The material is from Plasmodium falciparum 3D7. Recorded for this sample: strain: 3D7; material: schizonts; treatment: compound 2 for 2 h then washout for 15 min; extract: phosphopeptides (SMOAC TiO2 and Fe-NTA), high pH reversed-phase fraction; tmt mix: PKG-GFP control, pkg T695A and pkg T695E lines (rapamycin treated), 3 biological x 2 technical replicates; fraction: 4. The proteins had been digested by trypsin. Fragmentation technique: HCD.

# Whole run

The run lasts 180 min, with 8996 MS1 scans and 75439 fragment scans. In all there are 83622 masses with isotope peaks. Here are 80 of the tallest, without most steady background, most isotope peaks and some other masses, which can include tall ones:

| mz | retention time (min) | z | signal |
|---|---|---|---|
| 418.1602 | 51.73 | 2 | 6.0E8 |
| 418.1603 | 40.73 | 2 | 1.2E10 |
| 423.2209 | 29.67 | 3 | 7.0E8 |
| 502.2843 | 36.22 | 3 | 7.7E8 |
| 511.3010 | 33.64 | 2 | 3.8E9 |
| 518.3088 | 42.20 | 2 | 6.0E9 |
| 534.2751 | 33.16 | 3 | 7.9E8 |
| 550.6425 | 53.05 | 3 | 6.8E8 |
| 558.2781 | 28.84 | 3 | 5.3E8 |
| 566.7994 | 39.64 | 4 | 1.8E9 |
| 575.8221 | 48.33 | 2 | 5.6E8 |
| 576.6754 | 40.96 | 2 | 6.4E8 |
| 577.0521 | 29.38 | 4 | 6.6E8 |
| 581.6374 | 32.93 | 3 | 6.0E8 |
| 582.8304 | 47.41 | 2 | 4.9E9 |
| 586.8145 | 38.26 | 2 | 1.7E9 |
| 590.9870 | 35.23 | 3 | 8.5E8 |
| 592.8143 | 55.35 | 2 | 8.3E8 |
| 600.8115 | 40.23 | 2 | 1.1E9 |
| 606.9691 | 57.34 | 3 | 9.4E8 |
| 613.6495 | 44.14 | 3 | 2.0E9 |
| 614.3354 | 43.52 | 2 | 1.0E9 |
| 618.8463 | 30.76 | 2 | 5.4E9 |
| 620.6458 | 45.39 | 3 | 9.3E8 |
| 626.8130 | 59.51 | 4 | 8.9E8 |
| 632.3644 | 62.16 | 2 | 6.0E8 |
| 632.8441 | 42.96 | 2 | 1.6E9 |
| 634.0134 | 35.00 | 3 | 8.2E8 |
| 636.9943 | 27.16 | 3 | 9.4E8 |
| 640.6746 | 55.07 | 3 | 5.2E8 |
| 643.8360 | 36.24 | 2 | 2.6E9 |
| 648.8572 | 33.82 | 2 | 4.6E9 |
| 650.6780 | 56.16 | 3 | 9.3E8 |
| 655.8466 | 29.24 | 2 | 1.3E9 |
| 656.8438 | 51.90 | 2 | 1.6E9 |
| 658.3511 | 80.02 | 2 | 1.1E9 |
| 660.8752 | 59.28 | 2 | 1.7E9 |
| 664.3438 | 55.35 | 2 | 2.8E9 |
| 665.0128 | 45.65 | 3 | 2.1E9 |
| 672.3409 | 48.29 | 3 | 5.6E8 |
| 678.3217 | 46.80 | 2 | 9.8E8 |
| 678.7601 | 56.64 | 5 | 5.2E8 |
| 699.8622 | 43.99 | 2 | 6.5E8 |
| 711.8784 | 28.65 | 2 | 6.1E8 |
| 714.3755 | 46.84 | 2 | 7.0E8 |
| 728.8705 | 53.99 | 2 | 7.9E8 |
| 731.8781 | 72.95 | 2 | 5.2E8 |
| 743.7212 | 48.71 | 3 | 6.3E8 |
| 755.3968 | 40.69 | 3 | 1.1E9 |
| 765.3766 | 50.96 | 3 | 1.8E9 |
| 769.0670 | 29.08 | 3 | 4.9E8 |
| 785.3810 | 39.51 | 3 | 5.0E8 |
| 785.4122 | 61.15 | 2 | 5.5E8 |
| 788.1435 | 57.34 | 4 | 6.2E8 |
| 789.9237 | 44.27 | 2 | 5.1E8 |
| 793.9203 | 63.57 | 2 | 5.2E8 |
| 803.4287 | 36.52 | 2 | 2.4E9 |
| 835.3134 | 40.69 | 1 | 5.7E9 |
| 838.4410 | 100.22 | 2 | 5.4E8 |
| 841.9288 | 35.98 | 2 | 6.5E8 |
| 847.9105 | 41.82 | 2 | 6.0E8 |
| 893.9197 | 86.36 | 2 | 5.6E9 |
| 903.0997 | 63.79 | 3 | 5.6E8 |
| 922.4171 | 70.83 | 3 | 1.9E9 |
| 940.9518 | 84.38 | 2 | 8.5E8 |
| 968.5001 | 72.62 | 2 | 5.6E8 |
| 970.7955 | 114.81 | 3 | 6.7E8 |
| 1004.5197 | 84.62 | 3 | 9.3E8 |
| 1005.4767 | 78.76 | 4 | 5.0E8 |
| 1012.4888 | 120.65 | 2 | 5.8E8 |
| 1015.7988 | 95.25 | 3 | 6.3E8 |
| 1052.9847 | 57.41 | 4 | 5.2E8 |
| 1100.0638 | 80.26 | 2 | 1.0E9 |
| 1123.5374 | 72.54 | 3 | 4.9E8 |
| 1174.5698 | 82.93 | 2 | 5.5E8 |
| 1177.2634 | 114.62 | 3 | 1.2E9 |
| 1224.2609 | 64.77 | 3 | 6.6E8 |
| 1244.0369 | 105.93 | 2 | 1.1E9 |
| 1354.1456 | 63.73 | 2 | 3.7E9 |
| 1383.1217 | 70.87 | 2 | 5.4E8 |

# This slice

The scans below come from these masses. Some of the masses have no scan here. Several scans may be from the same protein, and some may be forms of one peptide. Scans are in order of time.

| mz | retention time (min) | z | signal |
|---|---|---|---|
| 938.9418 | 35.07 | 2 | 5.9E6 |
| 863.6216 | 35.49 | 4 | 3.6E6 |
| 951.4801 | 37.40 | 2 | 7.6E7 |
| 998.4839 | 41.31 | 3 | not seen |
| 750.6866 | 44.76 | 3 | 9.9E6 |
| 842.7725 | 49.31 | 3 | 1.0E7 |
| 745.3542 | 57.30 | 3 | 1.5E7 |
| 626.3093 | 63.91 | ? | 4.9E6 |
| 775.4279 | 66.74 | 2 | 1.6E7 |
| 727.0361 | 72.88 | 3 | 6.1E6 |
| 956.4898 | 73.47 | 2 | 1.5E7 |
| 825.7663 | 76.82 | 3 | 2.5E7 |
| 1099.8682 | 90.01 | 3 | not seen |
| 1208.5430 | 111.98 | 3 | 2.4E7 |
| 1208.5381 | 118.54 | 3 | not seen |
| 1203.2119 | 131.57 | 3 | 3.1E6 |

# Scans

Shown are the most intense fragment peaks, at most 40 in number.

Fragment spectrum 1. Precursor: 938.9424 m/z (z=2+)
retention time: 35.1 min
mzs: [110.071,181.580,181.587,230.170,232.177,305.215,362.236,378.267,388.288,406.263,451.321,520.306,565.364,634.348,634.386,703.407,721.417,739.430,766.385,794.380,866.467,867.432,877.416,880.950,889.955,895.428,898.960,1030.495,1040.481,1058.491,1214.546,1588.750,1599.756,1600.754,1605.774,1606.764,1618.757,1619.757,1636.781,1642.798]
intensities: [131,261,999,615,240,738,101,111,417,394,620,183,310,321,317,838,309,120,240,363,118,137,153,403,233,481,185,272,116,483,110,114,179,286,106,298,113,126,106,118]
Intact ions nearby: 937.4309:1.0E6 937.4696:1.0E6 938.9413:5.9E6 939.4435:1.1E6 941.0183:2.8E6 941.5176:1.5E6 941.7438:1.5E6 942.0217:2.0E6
Top candidate: [TMTpro]-TNNC[Carbamidomethyl]TYSS[Phospho]NK[TMTpro]
Chance of being right: 98%
Labelled peaks: 305.22 cleaved tag, 451.32 y1, 1058.49 b6, 895.43 b5, 406.26 b1, 794.38 b4, 634.35 b3, 634.39 y3-H3PO4, 565.36 y2, 721.42 y4-H3PO4, 1030.50 a6, 766.39 a4, 889.96 precursor-H3PO4(2+), 520.31 b2, 877.42 b5-H2O, 867.43 a5, 1040.48 b6-H2O, 378.27 a1, 1214.55 b8-H3PO4

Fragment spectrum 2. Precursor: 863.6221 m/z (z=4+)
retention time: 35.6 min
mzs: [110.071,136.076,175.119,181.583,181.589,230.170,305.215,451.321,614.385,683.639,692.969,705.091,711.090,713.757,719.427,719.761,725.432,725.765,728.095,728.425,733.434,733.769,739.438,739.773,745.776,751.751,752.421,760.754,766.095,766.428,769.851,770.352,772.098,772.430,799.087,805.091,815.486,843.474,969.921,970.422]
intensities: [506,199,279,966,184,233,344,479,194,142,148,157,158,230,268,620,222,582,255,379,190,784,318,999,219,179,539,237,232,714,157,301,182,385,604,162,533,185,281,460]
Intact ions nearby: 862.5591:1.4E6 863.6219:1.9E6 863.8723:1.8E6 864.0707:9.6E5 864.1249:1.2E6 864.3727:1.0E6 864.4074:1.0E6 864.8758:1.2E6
Top candidate: [TMTpro]-NNNNNYRNDDSESNHNC[Carbamidomethyl]Y[Phospho]NNYK[TMTpro]
Chance of being right: 25%
Next best: [TMTpro]-NNNNNYRNDDSES[Phospho]NHNC[Carbamidomethyl]YNNYK[TMTpro] (confidence 20%); [TMTpro]-NNNNNYRNDDS[Phospho]ESNHNC[Carbamidomethyl]YNNYK[TMTpro] (confidence 10%)
Labelled peaks, assuming the first: 110.07 immonium H, 451.32 y1, 970.42 b14-NH3(2+) 13C, 728.43 y3, 305.22 cleaved tag, 969.92 b14-NH3(2+), 136.08 immonium Y, 614.39 y2, 769.85 b10(2+)

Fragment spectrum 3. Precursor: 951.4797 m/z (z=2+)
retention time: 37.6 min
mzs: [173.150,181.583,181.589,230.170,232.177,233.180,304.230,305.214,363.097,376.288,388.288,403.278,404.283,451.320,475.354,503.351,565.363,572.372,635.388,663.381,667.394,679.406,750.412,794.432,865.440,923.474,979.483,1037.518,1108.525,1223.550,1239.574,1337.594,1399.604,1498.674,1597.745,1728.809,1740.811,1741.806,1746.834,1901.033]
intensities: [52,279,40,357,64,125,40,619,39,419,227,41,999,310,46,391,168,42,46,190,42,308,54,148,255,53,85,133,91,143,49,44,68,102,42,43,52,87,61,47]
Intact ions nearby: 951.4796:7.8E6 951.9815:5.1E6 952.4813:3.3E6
Top candidate: [TMTpro]-VVC[Carbamidomethyl]SDNEDNNK[TMTpro]
Chance of being right: 99%
Labelled peaks: 404.28 b1, 305.21 cleaved tag, 376.29 a1, 503.35 b2, 451.32 y1, 679.41 y3, 865.44 b5, 663.38 b3, 565.36 y2, 794.43 y4, 1223.55 b8, 1037.52 y6, 1498.67 y10, 1108.53 b7, 979.48 b6, 1399.60 y9, 750.41 b4, 923.47 y5, 1239.57 y8, 635.39 a3, 475.35 a2, 1337.59 b9, 363.10 int C[Carbamidomethyl]SD

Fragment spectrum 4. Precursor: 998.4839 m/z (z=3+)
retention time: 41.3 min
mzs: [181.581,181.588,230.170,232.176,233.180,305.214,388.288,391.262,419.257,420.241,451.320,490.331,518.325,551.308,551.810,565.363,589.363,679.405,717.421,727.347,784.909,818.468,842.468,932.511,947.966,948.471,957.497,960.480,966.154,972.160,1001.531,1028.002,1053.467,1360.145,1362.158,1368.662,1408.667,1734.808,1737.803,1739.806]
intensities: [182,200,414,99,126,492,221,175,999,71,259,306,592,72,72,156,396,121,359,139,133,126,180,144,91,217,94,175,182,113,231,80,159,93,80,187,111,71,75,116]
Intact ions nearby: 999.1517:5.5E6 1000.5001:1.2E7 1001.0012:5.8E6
Top candidate: [TMTpro]-NVAQTNS[Phospho]PNDNNRVQDYNNK[TMTpro]
Chance of being right: 99%
Labelled peaks: 419.26 b1, 518.33 b2, 305.21 cleaved tag, 589.36 b3, 717.42 b4, 490.33 a2, 451.32 y1, 1001.53 b7-H3PO4, 842.47 y4, 391.26 a1, 565.36 y2, 932.51 b6, 784.91 y10(2+), 818.47 b5, 679.41 y3, 957.50 y5, 947.97 y13(2+)

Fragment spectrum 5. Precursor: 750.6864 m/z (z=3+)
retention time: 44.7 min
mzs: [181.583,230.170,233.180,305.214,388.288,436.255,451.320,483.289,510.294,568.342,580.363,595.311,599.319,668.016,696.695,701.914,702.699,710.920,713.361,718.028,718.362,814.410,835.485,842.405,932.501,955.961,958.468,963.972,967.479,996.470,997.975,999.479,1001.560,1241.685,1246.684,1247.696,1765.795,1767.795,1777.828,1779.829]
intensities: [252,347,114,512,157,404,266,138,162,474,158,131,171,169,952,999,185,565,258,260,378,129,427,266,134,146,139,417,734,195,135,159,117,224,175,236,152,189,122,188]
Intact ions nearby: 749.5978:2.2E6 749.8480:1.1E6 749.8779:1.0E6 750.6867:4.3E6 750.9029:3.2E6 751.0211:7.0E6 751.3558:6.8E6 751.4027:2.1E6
Top candidate: [TMTpro]-MYNEM[Oxidation]S[Phospho]ETQREK[TMTpro]
Chance of being right: 95%
Labelled peaks: 305.21 cleaved tag, 436.26 b1, 718.36 precursor-H3PO4(3+) 13C, 842.41 b4, 451.32 y1, 718.03 precursor-H3PO4(3+), 713.36 b3, 599.32 b2, 580.36 y2, 483.29 y5(2+), 814.41 a4

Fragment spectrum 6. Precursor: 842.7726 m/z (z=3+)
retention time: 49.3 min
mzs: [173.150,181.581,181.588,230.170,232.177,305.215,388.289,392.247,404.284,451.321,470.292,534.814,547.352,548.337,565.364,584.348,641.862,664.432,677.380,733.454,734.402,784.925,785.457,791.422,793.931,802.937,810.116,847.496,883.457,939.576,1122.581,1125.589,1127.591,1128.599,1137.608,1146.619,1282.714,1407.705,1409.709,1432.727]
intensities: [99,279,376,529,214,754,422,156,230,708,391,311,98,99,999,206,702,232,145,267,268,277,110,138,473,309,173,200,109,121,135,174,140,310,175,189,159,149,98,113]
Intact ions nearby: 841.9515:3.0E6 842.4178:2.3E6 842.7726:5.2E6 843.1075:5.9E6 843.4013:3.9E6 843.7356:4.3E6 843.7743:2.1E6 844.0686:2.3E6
Top candidate: [TMTpro]-SK[TMTpro]DEVDANNNS[Phospho]VNK[TMTpro]
Chance of being right: 99%
Labelled peaks: 565.36 y2, 305.22 cleaved tag, 451.32 y1, 641.86 b6(2+), 470.29 b3(2+), 534.81 b4(2+), 734.40 b8(2+), 733.45 y4-H3PO4, 664.43 y3, 584.35 b5(2+), 847.50 y5-H3PO4, 1146.62 y8-H3PO4, 810.12 precursor-H3PO4(3+), 1282.71 b6, 392.25 b1, 677.38 b7(2+), 791.42 b9(2+), 939.58 b3, 548.34 y2-NH3, 547.35 y2-H2O

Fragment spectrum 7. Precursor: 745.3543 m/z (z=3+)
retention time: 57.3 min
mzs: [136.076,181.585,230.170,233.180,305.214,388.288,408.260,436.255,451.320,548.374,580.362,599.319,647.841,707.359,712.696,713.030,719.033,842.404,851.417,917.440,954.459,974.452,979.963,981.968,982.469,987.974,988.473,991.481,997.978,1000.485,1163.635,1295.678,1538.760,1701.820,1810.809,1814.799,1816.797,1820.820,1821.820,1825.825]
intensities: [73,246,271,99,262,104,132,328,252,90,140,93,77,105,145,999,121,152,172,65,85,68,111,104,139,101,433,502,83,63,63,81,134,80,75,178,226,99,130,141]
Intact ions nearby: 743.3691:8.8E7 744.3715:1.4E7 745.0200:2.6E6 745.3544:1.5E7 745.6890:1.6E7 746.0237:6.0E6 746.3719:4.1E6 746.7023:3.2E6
Against scan 5, this peptide measures about 16.00 Da lighter. The peaks in common include scan 5's b1, b2, b4, y1 and y2.
Top candidate: [TMTpro]-MYNEMS[Phospho]ETQREK[TMTpro]
Chance of being right: 60%
Next best: [TMTpro]-MYNEMSET[Phospho]QREK[TMTpro] (confidence 35%)
Labelled peaks, assuming the first: 436.26 b1, 305.21 cleaved tag, 451.32 y1, 842.40 b4, 712.70 precursor-H3PO4(3+), 580.36 y2, 408.26 a1, 599.32 b2, 647.84 y8-H3PO4(2+), 136.08 immonium Y, 1163.64 y7-H3PO4

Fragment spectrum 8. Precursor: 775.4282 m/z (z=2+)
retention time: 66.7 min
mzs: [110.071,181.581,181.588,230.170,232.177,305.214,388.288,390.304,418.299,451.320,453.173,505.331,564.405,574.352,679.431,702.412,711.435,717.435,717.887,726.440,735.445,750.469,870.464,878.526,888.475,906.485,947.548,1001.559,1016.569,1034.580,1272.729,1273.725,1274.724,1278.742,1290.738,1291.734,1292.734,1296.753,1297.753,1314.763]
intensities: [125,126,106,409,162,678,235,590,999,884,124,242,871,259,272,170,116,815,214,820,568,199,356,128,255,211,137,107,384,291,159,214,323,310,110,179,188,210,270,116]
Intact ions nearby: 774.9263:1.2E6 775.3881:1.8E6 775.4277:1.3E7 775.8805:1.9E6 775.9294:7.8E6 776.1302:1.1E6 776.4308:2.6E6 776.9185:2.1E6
Top candidate: [TMTpro]-ISS[Phospho]QADIK[TMTpro]
Chance of being right: 99%
Labelled peaks: 418.30 b1, 451.32 y1, 564.41 y2, 726.44 precursor-H3PO4(2+), 305.21 cleaved tag, 390.30 a1, 1034.58 y7-H3PO4, 679.43 y3, 574.35 b3-H3PO4, 888.48 b6-H3PO4, 505.33 b2, 750.47 y4, 702.41 b4-H3PO4, 947.55 y6-H3PO4, 878.53 y5, 1001.56 b7-H3PO4

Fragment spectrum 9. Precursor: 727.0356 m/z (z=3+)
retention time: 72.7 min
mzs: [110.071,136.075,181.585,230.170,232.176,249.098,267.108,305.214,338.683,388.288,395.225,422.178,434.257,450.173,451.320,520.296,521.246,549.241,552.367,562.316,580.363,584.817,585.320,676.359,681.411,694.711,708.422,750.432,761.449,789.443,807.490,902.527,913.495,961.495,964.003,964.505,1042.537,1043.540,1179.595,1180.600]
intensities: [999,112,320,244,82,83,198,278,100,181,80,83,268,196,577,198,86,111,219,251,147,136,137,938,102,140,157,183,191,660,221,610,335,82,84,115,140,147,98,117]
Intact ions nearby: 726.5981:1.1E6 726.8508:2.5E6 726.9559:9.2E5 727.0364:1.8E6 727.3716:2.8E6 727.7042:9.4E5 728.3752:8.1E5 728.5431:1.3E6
Top candidate: [TMTpro]-EQNILHEYS[Phospho]ETK[TMTpro]
Chance of being right: 99%
Labelled peaks: 110.07 immonium H, 676.36 b3, 789.44 b4, 902.53 b5, 451.32 y1, 913.50 y5-H3PO4, 305.21 cleaved tag, 434.26 b1, 562.32 b2, 552.37 y2, 267.11 int HE, 520.30 b6(2+), 761.45 a4, 750.43 y4-H3PO4, 1043.54 y6-H3PO4 13C, 1042.54 y6-H3PO4, 585.32 b7(2+) 13C, 584.82 b7(2+), 1180.60 y7-H3PO4 13C, 136.08 immonium Y, 681.41 y3, 1179.60 y7-H3PO4, 249.10 int HE-H2O

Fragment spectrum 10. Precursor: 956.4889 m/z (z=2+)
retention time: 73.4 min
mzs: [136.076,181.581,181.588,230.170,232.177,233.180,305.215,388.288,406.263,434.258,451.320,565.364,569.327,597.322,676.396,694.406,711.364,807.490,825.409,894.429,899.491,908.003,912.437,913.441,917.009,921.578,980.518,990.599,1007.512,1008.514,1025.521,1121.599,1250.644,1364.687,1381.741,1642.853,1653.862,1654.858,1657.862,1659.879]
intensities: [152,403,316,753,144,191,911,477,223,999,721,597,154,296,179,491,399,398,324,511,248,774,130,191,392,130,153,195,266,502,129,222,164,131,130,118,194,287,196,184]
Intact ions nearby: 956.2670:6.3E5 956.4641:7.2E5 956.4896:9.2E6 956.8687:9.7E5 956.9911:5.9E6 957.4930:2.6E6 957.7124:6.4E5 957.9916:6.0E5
Top candidate: [TMTpro]-EYNNS[Phospho]IIENK[TMTpro]
Chance of being right: 99%
Labelled peaks: 434.26 b1, 305.22 cleaved tag, 451.32 y1, 565.36 y2, 894.43 b5-H3PO4, 694.41 y3, 711.36 b3, 807.49 y4, 825.41 b4, 597.32 b2, 1007.51 b6-H3PO4, 406.26 a1, 676.40 y3-H2O, 569.33 a2, 136.08 immonium Y

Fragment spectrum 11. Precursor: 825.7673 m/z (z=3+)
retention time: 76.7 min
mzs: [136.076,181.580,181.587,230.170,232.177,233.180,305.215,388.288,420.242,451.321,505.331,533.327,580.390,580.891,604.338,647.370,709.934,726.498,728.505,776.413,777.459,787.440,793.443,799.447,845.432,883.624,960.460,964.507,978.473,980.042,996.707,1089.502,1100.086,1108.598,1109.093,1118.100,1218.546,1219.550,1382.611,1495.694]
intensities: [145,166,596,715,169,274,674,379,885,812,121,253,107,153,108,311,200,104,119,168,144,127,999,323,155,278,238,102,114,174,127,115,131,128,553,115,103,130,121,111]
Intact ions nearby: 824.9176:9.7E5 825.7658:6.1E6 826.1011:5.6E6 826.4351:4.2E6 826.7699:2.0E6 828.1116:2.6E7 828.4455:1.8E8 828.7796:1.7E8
Top candidate: [TMTpro]-DINES[Phospho]DEEYIK[TMTpro]K[TMTpro]
Chance of being right: 99%
Labelled peaks: 420.24 b1, 451.32 y1, 305.22 cleaved tag, 647.37 b3, 883.62 y2, 533.33 b2, 960.46 b6-H3PO4, 776.41 b4, 845.43 b5-H3PO4, 580.89 y4(2+) 13C, 136.08 immonium Y, 1219.55 b8-H3PO4 13C, 996.71 y3, 505.33 a2, 1089.50 b7-H3PO4, 580.39 y4(2+), 1218.55 b8-H3PO4

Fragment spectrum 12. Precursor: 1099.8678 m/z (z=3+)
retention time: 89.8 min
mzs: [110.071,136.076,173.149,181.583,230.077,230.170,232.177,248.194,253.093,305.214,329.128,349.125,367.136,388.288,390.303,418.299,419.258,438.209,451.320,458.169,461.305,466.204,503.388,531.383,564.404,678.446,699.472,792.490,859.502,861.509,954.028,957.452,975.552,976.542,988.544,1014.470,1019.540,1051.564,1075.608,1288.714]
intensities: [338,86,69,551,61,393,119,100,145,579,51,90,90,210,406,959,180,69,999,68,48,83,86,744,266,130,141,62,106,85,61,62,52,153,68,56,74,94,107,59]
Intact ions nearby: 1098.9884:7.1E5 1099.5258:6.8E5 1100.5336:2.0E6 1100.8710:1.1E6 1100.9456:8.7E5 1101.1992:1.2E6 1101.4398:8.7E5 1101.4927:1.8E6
Top candidate: [TMTpro]-ILPAC[Carbamidomethyl]EENDNSIHDNVVNS[Phospho]NNIK[TMTpro]
Chance of being right: 50%
Next best: [TMTpro]-ILPAC[Carbamidomethyl]EENDNS[Phospho]IHDNVVNSNNIK[TMTpro] (confidence 35%)
Labelled peaks, assuming the first: 451.32 y1, 418.30 b1, 531.38 b2, 305.21 cleaved tag, 390.30 a1, 110.07 immonium H, 564.40 y2, 253.09 int HD, 699.47 b4, 678.45 y3, 859.50 b5, 367.14 int HDN, 503.39 a2, 861.51 y5-H3PO4, 466.20 int HDNV, 458.17 int PAC[Carbamidomethyl]E, 988.54 b6, 792.49 y4, 230.08 int ND, 975.55 y6-H3PO4, 329.13 int PAC[Carbamidomethyl]

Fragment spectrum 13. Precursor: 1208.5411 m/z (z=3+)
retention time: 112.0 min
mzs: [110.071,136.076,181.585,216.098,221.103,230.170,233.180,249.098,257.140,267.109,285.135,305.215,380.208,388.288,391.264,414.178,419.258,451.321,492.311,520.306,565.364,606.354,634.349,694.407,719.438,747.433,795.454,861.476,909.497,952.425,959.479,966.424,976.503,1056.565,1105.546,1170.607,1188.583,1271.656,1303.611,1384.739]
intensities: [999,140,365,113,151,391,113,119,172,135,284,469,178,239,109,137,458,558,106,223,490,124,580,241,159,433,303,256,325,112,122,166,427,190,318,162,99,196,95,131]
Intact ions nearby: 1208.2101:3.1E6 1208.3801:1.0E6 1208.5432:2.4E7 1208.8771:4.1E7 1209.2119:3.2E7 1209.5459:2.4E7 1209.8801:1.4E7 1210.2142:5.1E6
Top candidate: [TMTpro]-NTNLNDEM[Oxidation]DS[Phospho]EYEHFLTNFNTENK[TMTpro]
Chance of being right: 80%
Next best: [TMTpro]-NTNLNDEM[Oxidation]DSEY[Phospho]EHFLTNFNTENK[TMTpro] (confidence 15%)
Labelled peaks, assuming the first: 110.07 immonium H, 634.35 b3, 451.32 y1, 565.36 y2, 305.22 cleaved tag, 419.26 b1, 747.43 b4, 976.50 b6, 909.50 y5, 1105.55 b7, 795.45 y4, 285.14 int HF, 861.48 b5, 694.41 y3, 520.31 b2, 1271.66 y8, 1056.57 y6, 257.14 int HF-CO, 1170.61 y7, 719.44 a4, 136.08 immonium Y, 414.18 int EHF, 267.11 int EH, 1384.74 y9, 606.35 a3, 959.48 b6-NH3, 249.10 int EH-H2O, 216.10 int TN, 391.26 a1, 492.31 a2, 1188.58 b8-CH4SO, 1303.61 b9-CH4SO

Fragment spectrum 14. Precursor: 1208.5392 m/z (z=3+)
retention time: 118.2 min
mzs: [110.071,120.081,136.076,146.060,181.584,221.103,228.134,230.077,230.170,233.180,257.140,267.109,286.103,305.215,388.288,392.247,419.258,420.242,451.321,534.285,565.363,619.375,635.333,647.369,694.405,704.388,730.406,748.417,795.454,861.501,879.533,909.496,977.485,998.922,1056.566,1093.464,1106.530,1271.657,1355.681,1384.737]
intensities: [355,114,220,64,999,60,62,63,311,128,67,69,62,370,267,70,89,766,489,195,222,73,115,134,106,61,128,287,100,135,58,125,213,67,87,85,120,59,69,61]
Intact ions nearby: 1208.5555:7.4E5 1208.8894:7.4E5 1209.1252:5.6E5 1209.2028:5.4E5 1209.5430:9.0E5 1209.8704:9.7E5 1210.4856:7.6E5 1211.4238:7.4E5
Top candidate: [TMTpro]-NT[Phospho]NLNDEM[Oxidation]DSEYEHFLTNFNTENK[TMTpro]
Chance of being right: 45%
Next best: [TMTpro]-NTNLNDEM[Oxidation]DS[Phospho]EYEHFLTNFNTENK[TMTpro] (confidence 35%); [TMTpro]-NTNLNDEM[Oxidation]DSEY[Phospho]EHFLTNFNTENK[TMTpro] (confidence 10%)
Labelled peaks, assuming the first: 451.32 y1, 305.22 cleaved tag, 110.07 immonium H, 565.36 y2, 136.08 immonium Y, 909.50 y5, 120.08 immonium F, 694.41 y3, 795.45 y4, 419.26 b1, 1056.57 y6, 1384.74 y9, 1271.66 y8

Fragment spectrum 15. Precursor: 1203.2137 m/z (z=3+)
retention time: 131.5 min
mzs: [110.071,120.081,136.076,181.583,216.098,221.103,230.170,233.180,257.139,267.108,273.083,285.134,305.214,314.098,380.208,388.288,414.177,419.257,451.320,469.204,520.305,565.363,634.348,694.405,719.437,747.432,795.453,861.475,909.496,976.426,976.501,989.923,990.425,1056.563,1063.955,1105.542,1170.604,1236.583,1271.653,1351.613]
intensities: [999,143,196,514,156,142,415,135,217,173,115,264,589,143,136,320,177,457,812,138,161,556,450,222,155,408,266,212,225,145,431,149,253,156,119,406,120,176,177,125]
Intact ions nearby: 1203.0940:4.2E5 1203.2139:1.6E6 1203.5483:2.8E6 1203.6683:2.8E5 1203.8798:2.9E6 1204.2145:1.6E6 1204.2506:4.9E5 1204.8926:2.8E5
Top candidate: [TMTpro]-NTNLNDEMDS[Phospho]EYEHFLTNFNTENK[TMTpro]
Chance of being right: 95%
Next best: [TMTpro]-NTNLNDEMDSEY[Phospho]EHFLTNFNTENK[TMTpro] (confidence 5%)
Labelled peaks, assuming the first: 110.07 immonium H, 451.32 y1, 305.21 cleaved tag, 565.36 y2, 419.26 b1, 634.35 b3, 976.50 b6, 747.43 b4, 1105.54 b7, 795.45 y4, 285.13 int HF, 990.43 b14-H3PO4(2+) 13C, 909.50 y5, 694.41 y3, 257.14 int HF-CO, 861.48 b5, 136.08 immonium Y, 1271.65 y8, 414.18 int EHF, 1236.58 b8, 267.11 int EH, 520.31 b2, 216.10 int TN, 1056.56 y6, 719.44 a4, 989.92 b14-H3PO4(2+), 120.08 immonium F, 1351.61 b9, 1170.60 y7

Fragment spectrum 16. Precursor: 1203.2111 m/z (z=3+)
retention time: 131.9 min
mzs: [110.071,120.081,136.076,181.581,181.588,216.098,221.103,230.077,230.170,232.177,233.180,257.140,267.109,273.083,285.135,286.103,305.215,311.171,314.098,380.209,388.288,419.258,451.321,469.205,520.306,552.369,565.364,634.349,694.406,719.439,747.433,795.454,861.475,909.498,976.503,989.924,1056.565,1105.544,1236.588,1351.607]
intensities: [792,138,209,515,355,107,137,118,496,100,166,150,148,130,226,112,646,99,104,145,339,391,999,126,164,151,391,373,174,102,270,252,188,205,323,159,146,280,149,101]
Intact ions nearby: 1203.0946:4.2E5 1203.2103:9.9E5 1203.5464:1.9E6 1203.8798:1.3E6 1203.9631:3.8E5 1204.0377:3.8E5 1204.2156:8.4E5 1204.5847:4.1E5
The same precursor as scan 15 and at about the same time. The peaks in common include scan 15's b8, b9, y1, y2, y3, y4, y5 and y6.
Top candidate: [TMTpro]-NTNLNDEMDS[Phospho]EYEHFLTNFNTENK[TMTpro]
Chance of being right: 85%
Next best: [TMTpro]-NTNLNDEMDSEYEHFLT[Phospho]NFNTENK[TMTpro] (confidence 5%); [TMTpro]-NTNLNDEMDSEY[Phospho]EHFLTNFNTENK[TMTpro] (confidence 5%)
Labelled peaks, assuming the first: 451.32 y1, 110.07 immonium H, 305.22 cleaved tag, 565.36 y2, 419.26 b1, 634.35 b3, 976.50 b6, 1105.54 b7, 747.43 b4, 795.45 y4, 285.14 int HF, 136.08 immonium Y, 909.50 y5, 861.48 b5, 694.41 y3, 520.31 b2, 989.92 b14-H3PO4(2+), 257.14 int HF-CO, 1236.59 b8, 267.11 int EH, 1056.57 y6, 120.08 immonium F, 230.08 int ND, 216.10 int TN, 719.44 a4, 1351.61 b9

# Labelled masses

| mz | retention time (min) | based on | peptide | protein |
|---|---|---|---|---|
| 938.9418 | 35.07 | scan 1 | [TMTpro]-TNNC[Carbamidomethyl]TYSS[Phospho]NK[TMTpro] | Inner centromere protein ARK-binding domain-containing protein (A0A5K1K950) |
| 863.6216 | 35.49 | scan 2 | [TMTpro]-NNNNNYRNDDSESNHNC[Carbamidomethyl]Y[Phospho]NNYK[TMTpro] (only a guess) | Inner centromere protein ARK-binding domain-containing protein (A0A5K1K950), if the peptide is right |
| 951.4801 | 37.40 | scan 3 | [TMTpro]-VVC[Carbamidomethyl]SDNEDNNK[TMTpro] | serine--tRNA ligase (Q8IBS3) |
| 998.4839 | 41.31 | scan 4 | [TMTpro]-NVAQTNS[Phospho]PNDNNRVQDYNNK[TMTpro] | WD repeat-containing protein, putative (Q8ILZ2) |
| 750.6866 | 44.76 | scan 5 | [TMTpro]-MYNEM[Oxidation]S[Phospho]ETQREK[TMTpro] | WD repeat-containing protein, putative (Q8ILZ2) |
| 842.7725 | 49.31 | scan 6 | [TMTpro]-SK[TMTpro]DEVDANNNS[Phospho]VNK[TMTpro] | Inner centromere protein ARK-binding domain-containing protein (A0A5K1K950) |
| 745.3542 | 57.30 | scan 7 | [TMTpro]-MYNEMS[Phospho]ETQREK[TMTpro] (site uncertain) | WD repeat-containing protein, putative (Q8ILZ2) |
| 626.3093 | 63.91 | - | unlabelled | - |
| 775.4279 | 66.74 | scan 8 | [TMTpro]-ISS[Phospho]QADIK[TMTpro] | serine--tRNA ligase (Q8IBS3) |
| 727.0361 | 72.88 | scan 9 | [TMTpro]-EQNILHEYS[Phospho]ETK[TMTpro] | WD repeat-containing protein, putative (Q8ILZ2) |
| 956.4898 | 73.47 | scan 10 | [TMTpro]-EYNNS[Phospho]IIENK[TMTpro] | WD repeat-containing protein, putative (Q8ILZ2) |
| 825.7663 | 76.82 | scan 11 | [TMTpro]-DINES[Phospho]DEEYIK[TMTpro]K[TMTpro] | WD repeat-containing protein, putative (Q8ILZ2) |
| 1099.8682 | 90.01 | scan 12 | [TMTpro]-ILPAC[Carbamidomethyl]EENDNSIHDNVVNS[Phospho]NNIK[TMTpro] (site uncertain) | serine--tRNA ligase (Q8IBS3) |
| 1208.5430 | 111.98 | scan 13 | [TMTpro]-NTNLNDEM[Oxidation]DS[Phospho]EYEHFLTNFNTENK[TMTpro] (site uncertain) | serine--tRNA ligase (Q8IBS3) |
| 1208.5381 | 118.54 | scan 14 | [TMTpro]-NT[Phospho]NLNDEM[Oxidation]DSEYEHFLTNFNTENK[TMTpro] (site uncertain) | serine--tRNA ligase (Q8IBS3) |
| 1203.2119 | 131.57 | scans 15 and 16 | [TMTpro]-NTNLNDEMDS[Phospho]EYEHFLTNFNTENK[TMTpro] (site uncertain) | serine--tRNA ligase (Q8IBS3) |

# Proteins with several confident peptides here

- Scans 1 and 6: 2 peptides of Inner centromere protein ARK-binding domain-containing protein (PF3D7_1328000, A0A5K1K950). These scans cover residues 12-21 and 1490-1503 of its 2213 residues. Scan 2 may belong here too.
- Scans 3, 8, 12, 13, 14, 15 and 16: 4 peptides of serine--tRNA ligase (PF3D7_0717700, Q8IBS3). These scans cover residues 119-129, 139-161, 280-287 and 466-489 of its 539 residues.
- Scans 4, 5, 7, 9, 10 and 11: 5 peptides of WD repeat-containing protein, putative (PF3D7_1410300, Q8ILZ2). These scans cover residues 488-499, 959-990, 2557-2566 and 3393-3404 of its 4405 residues.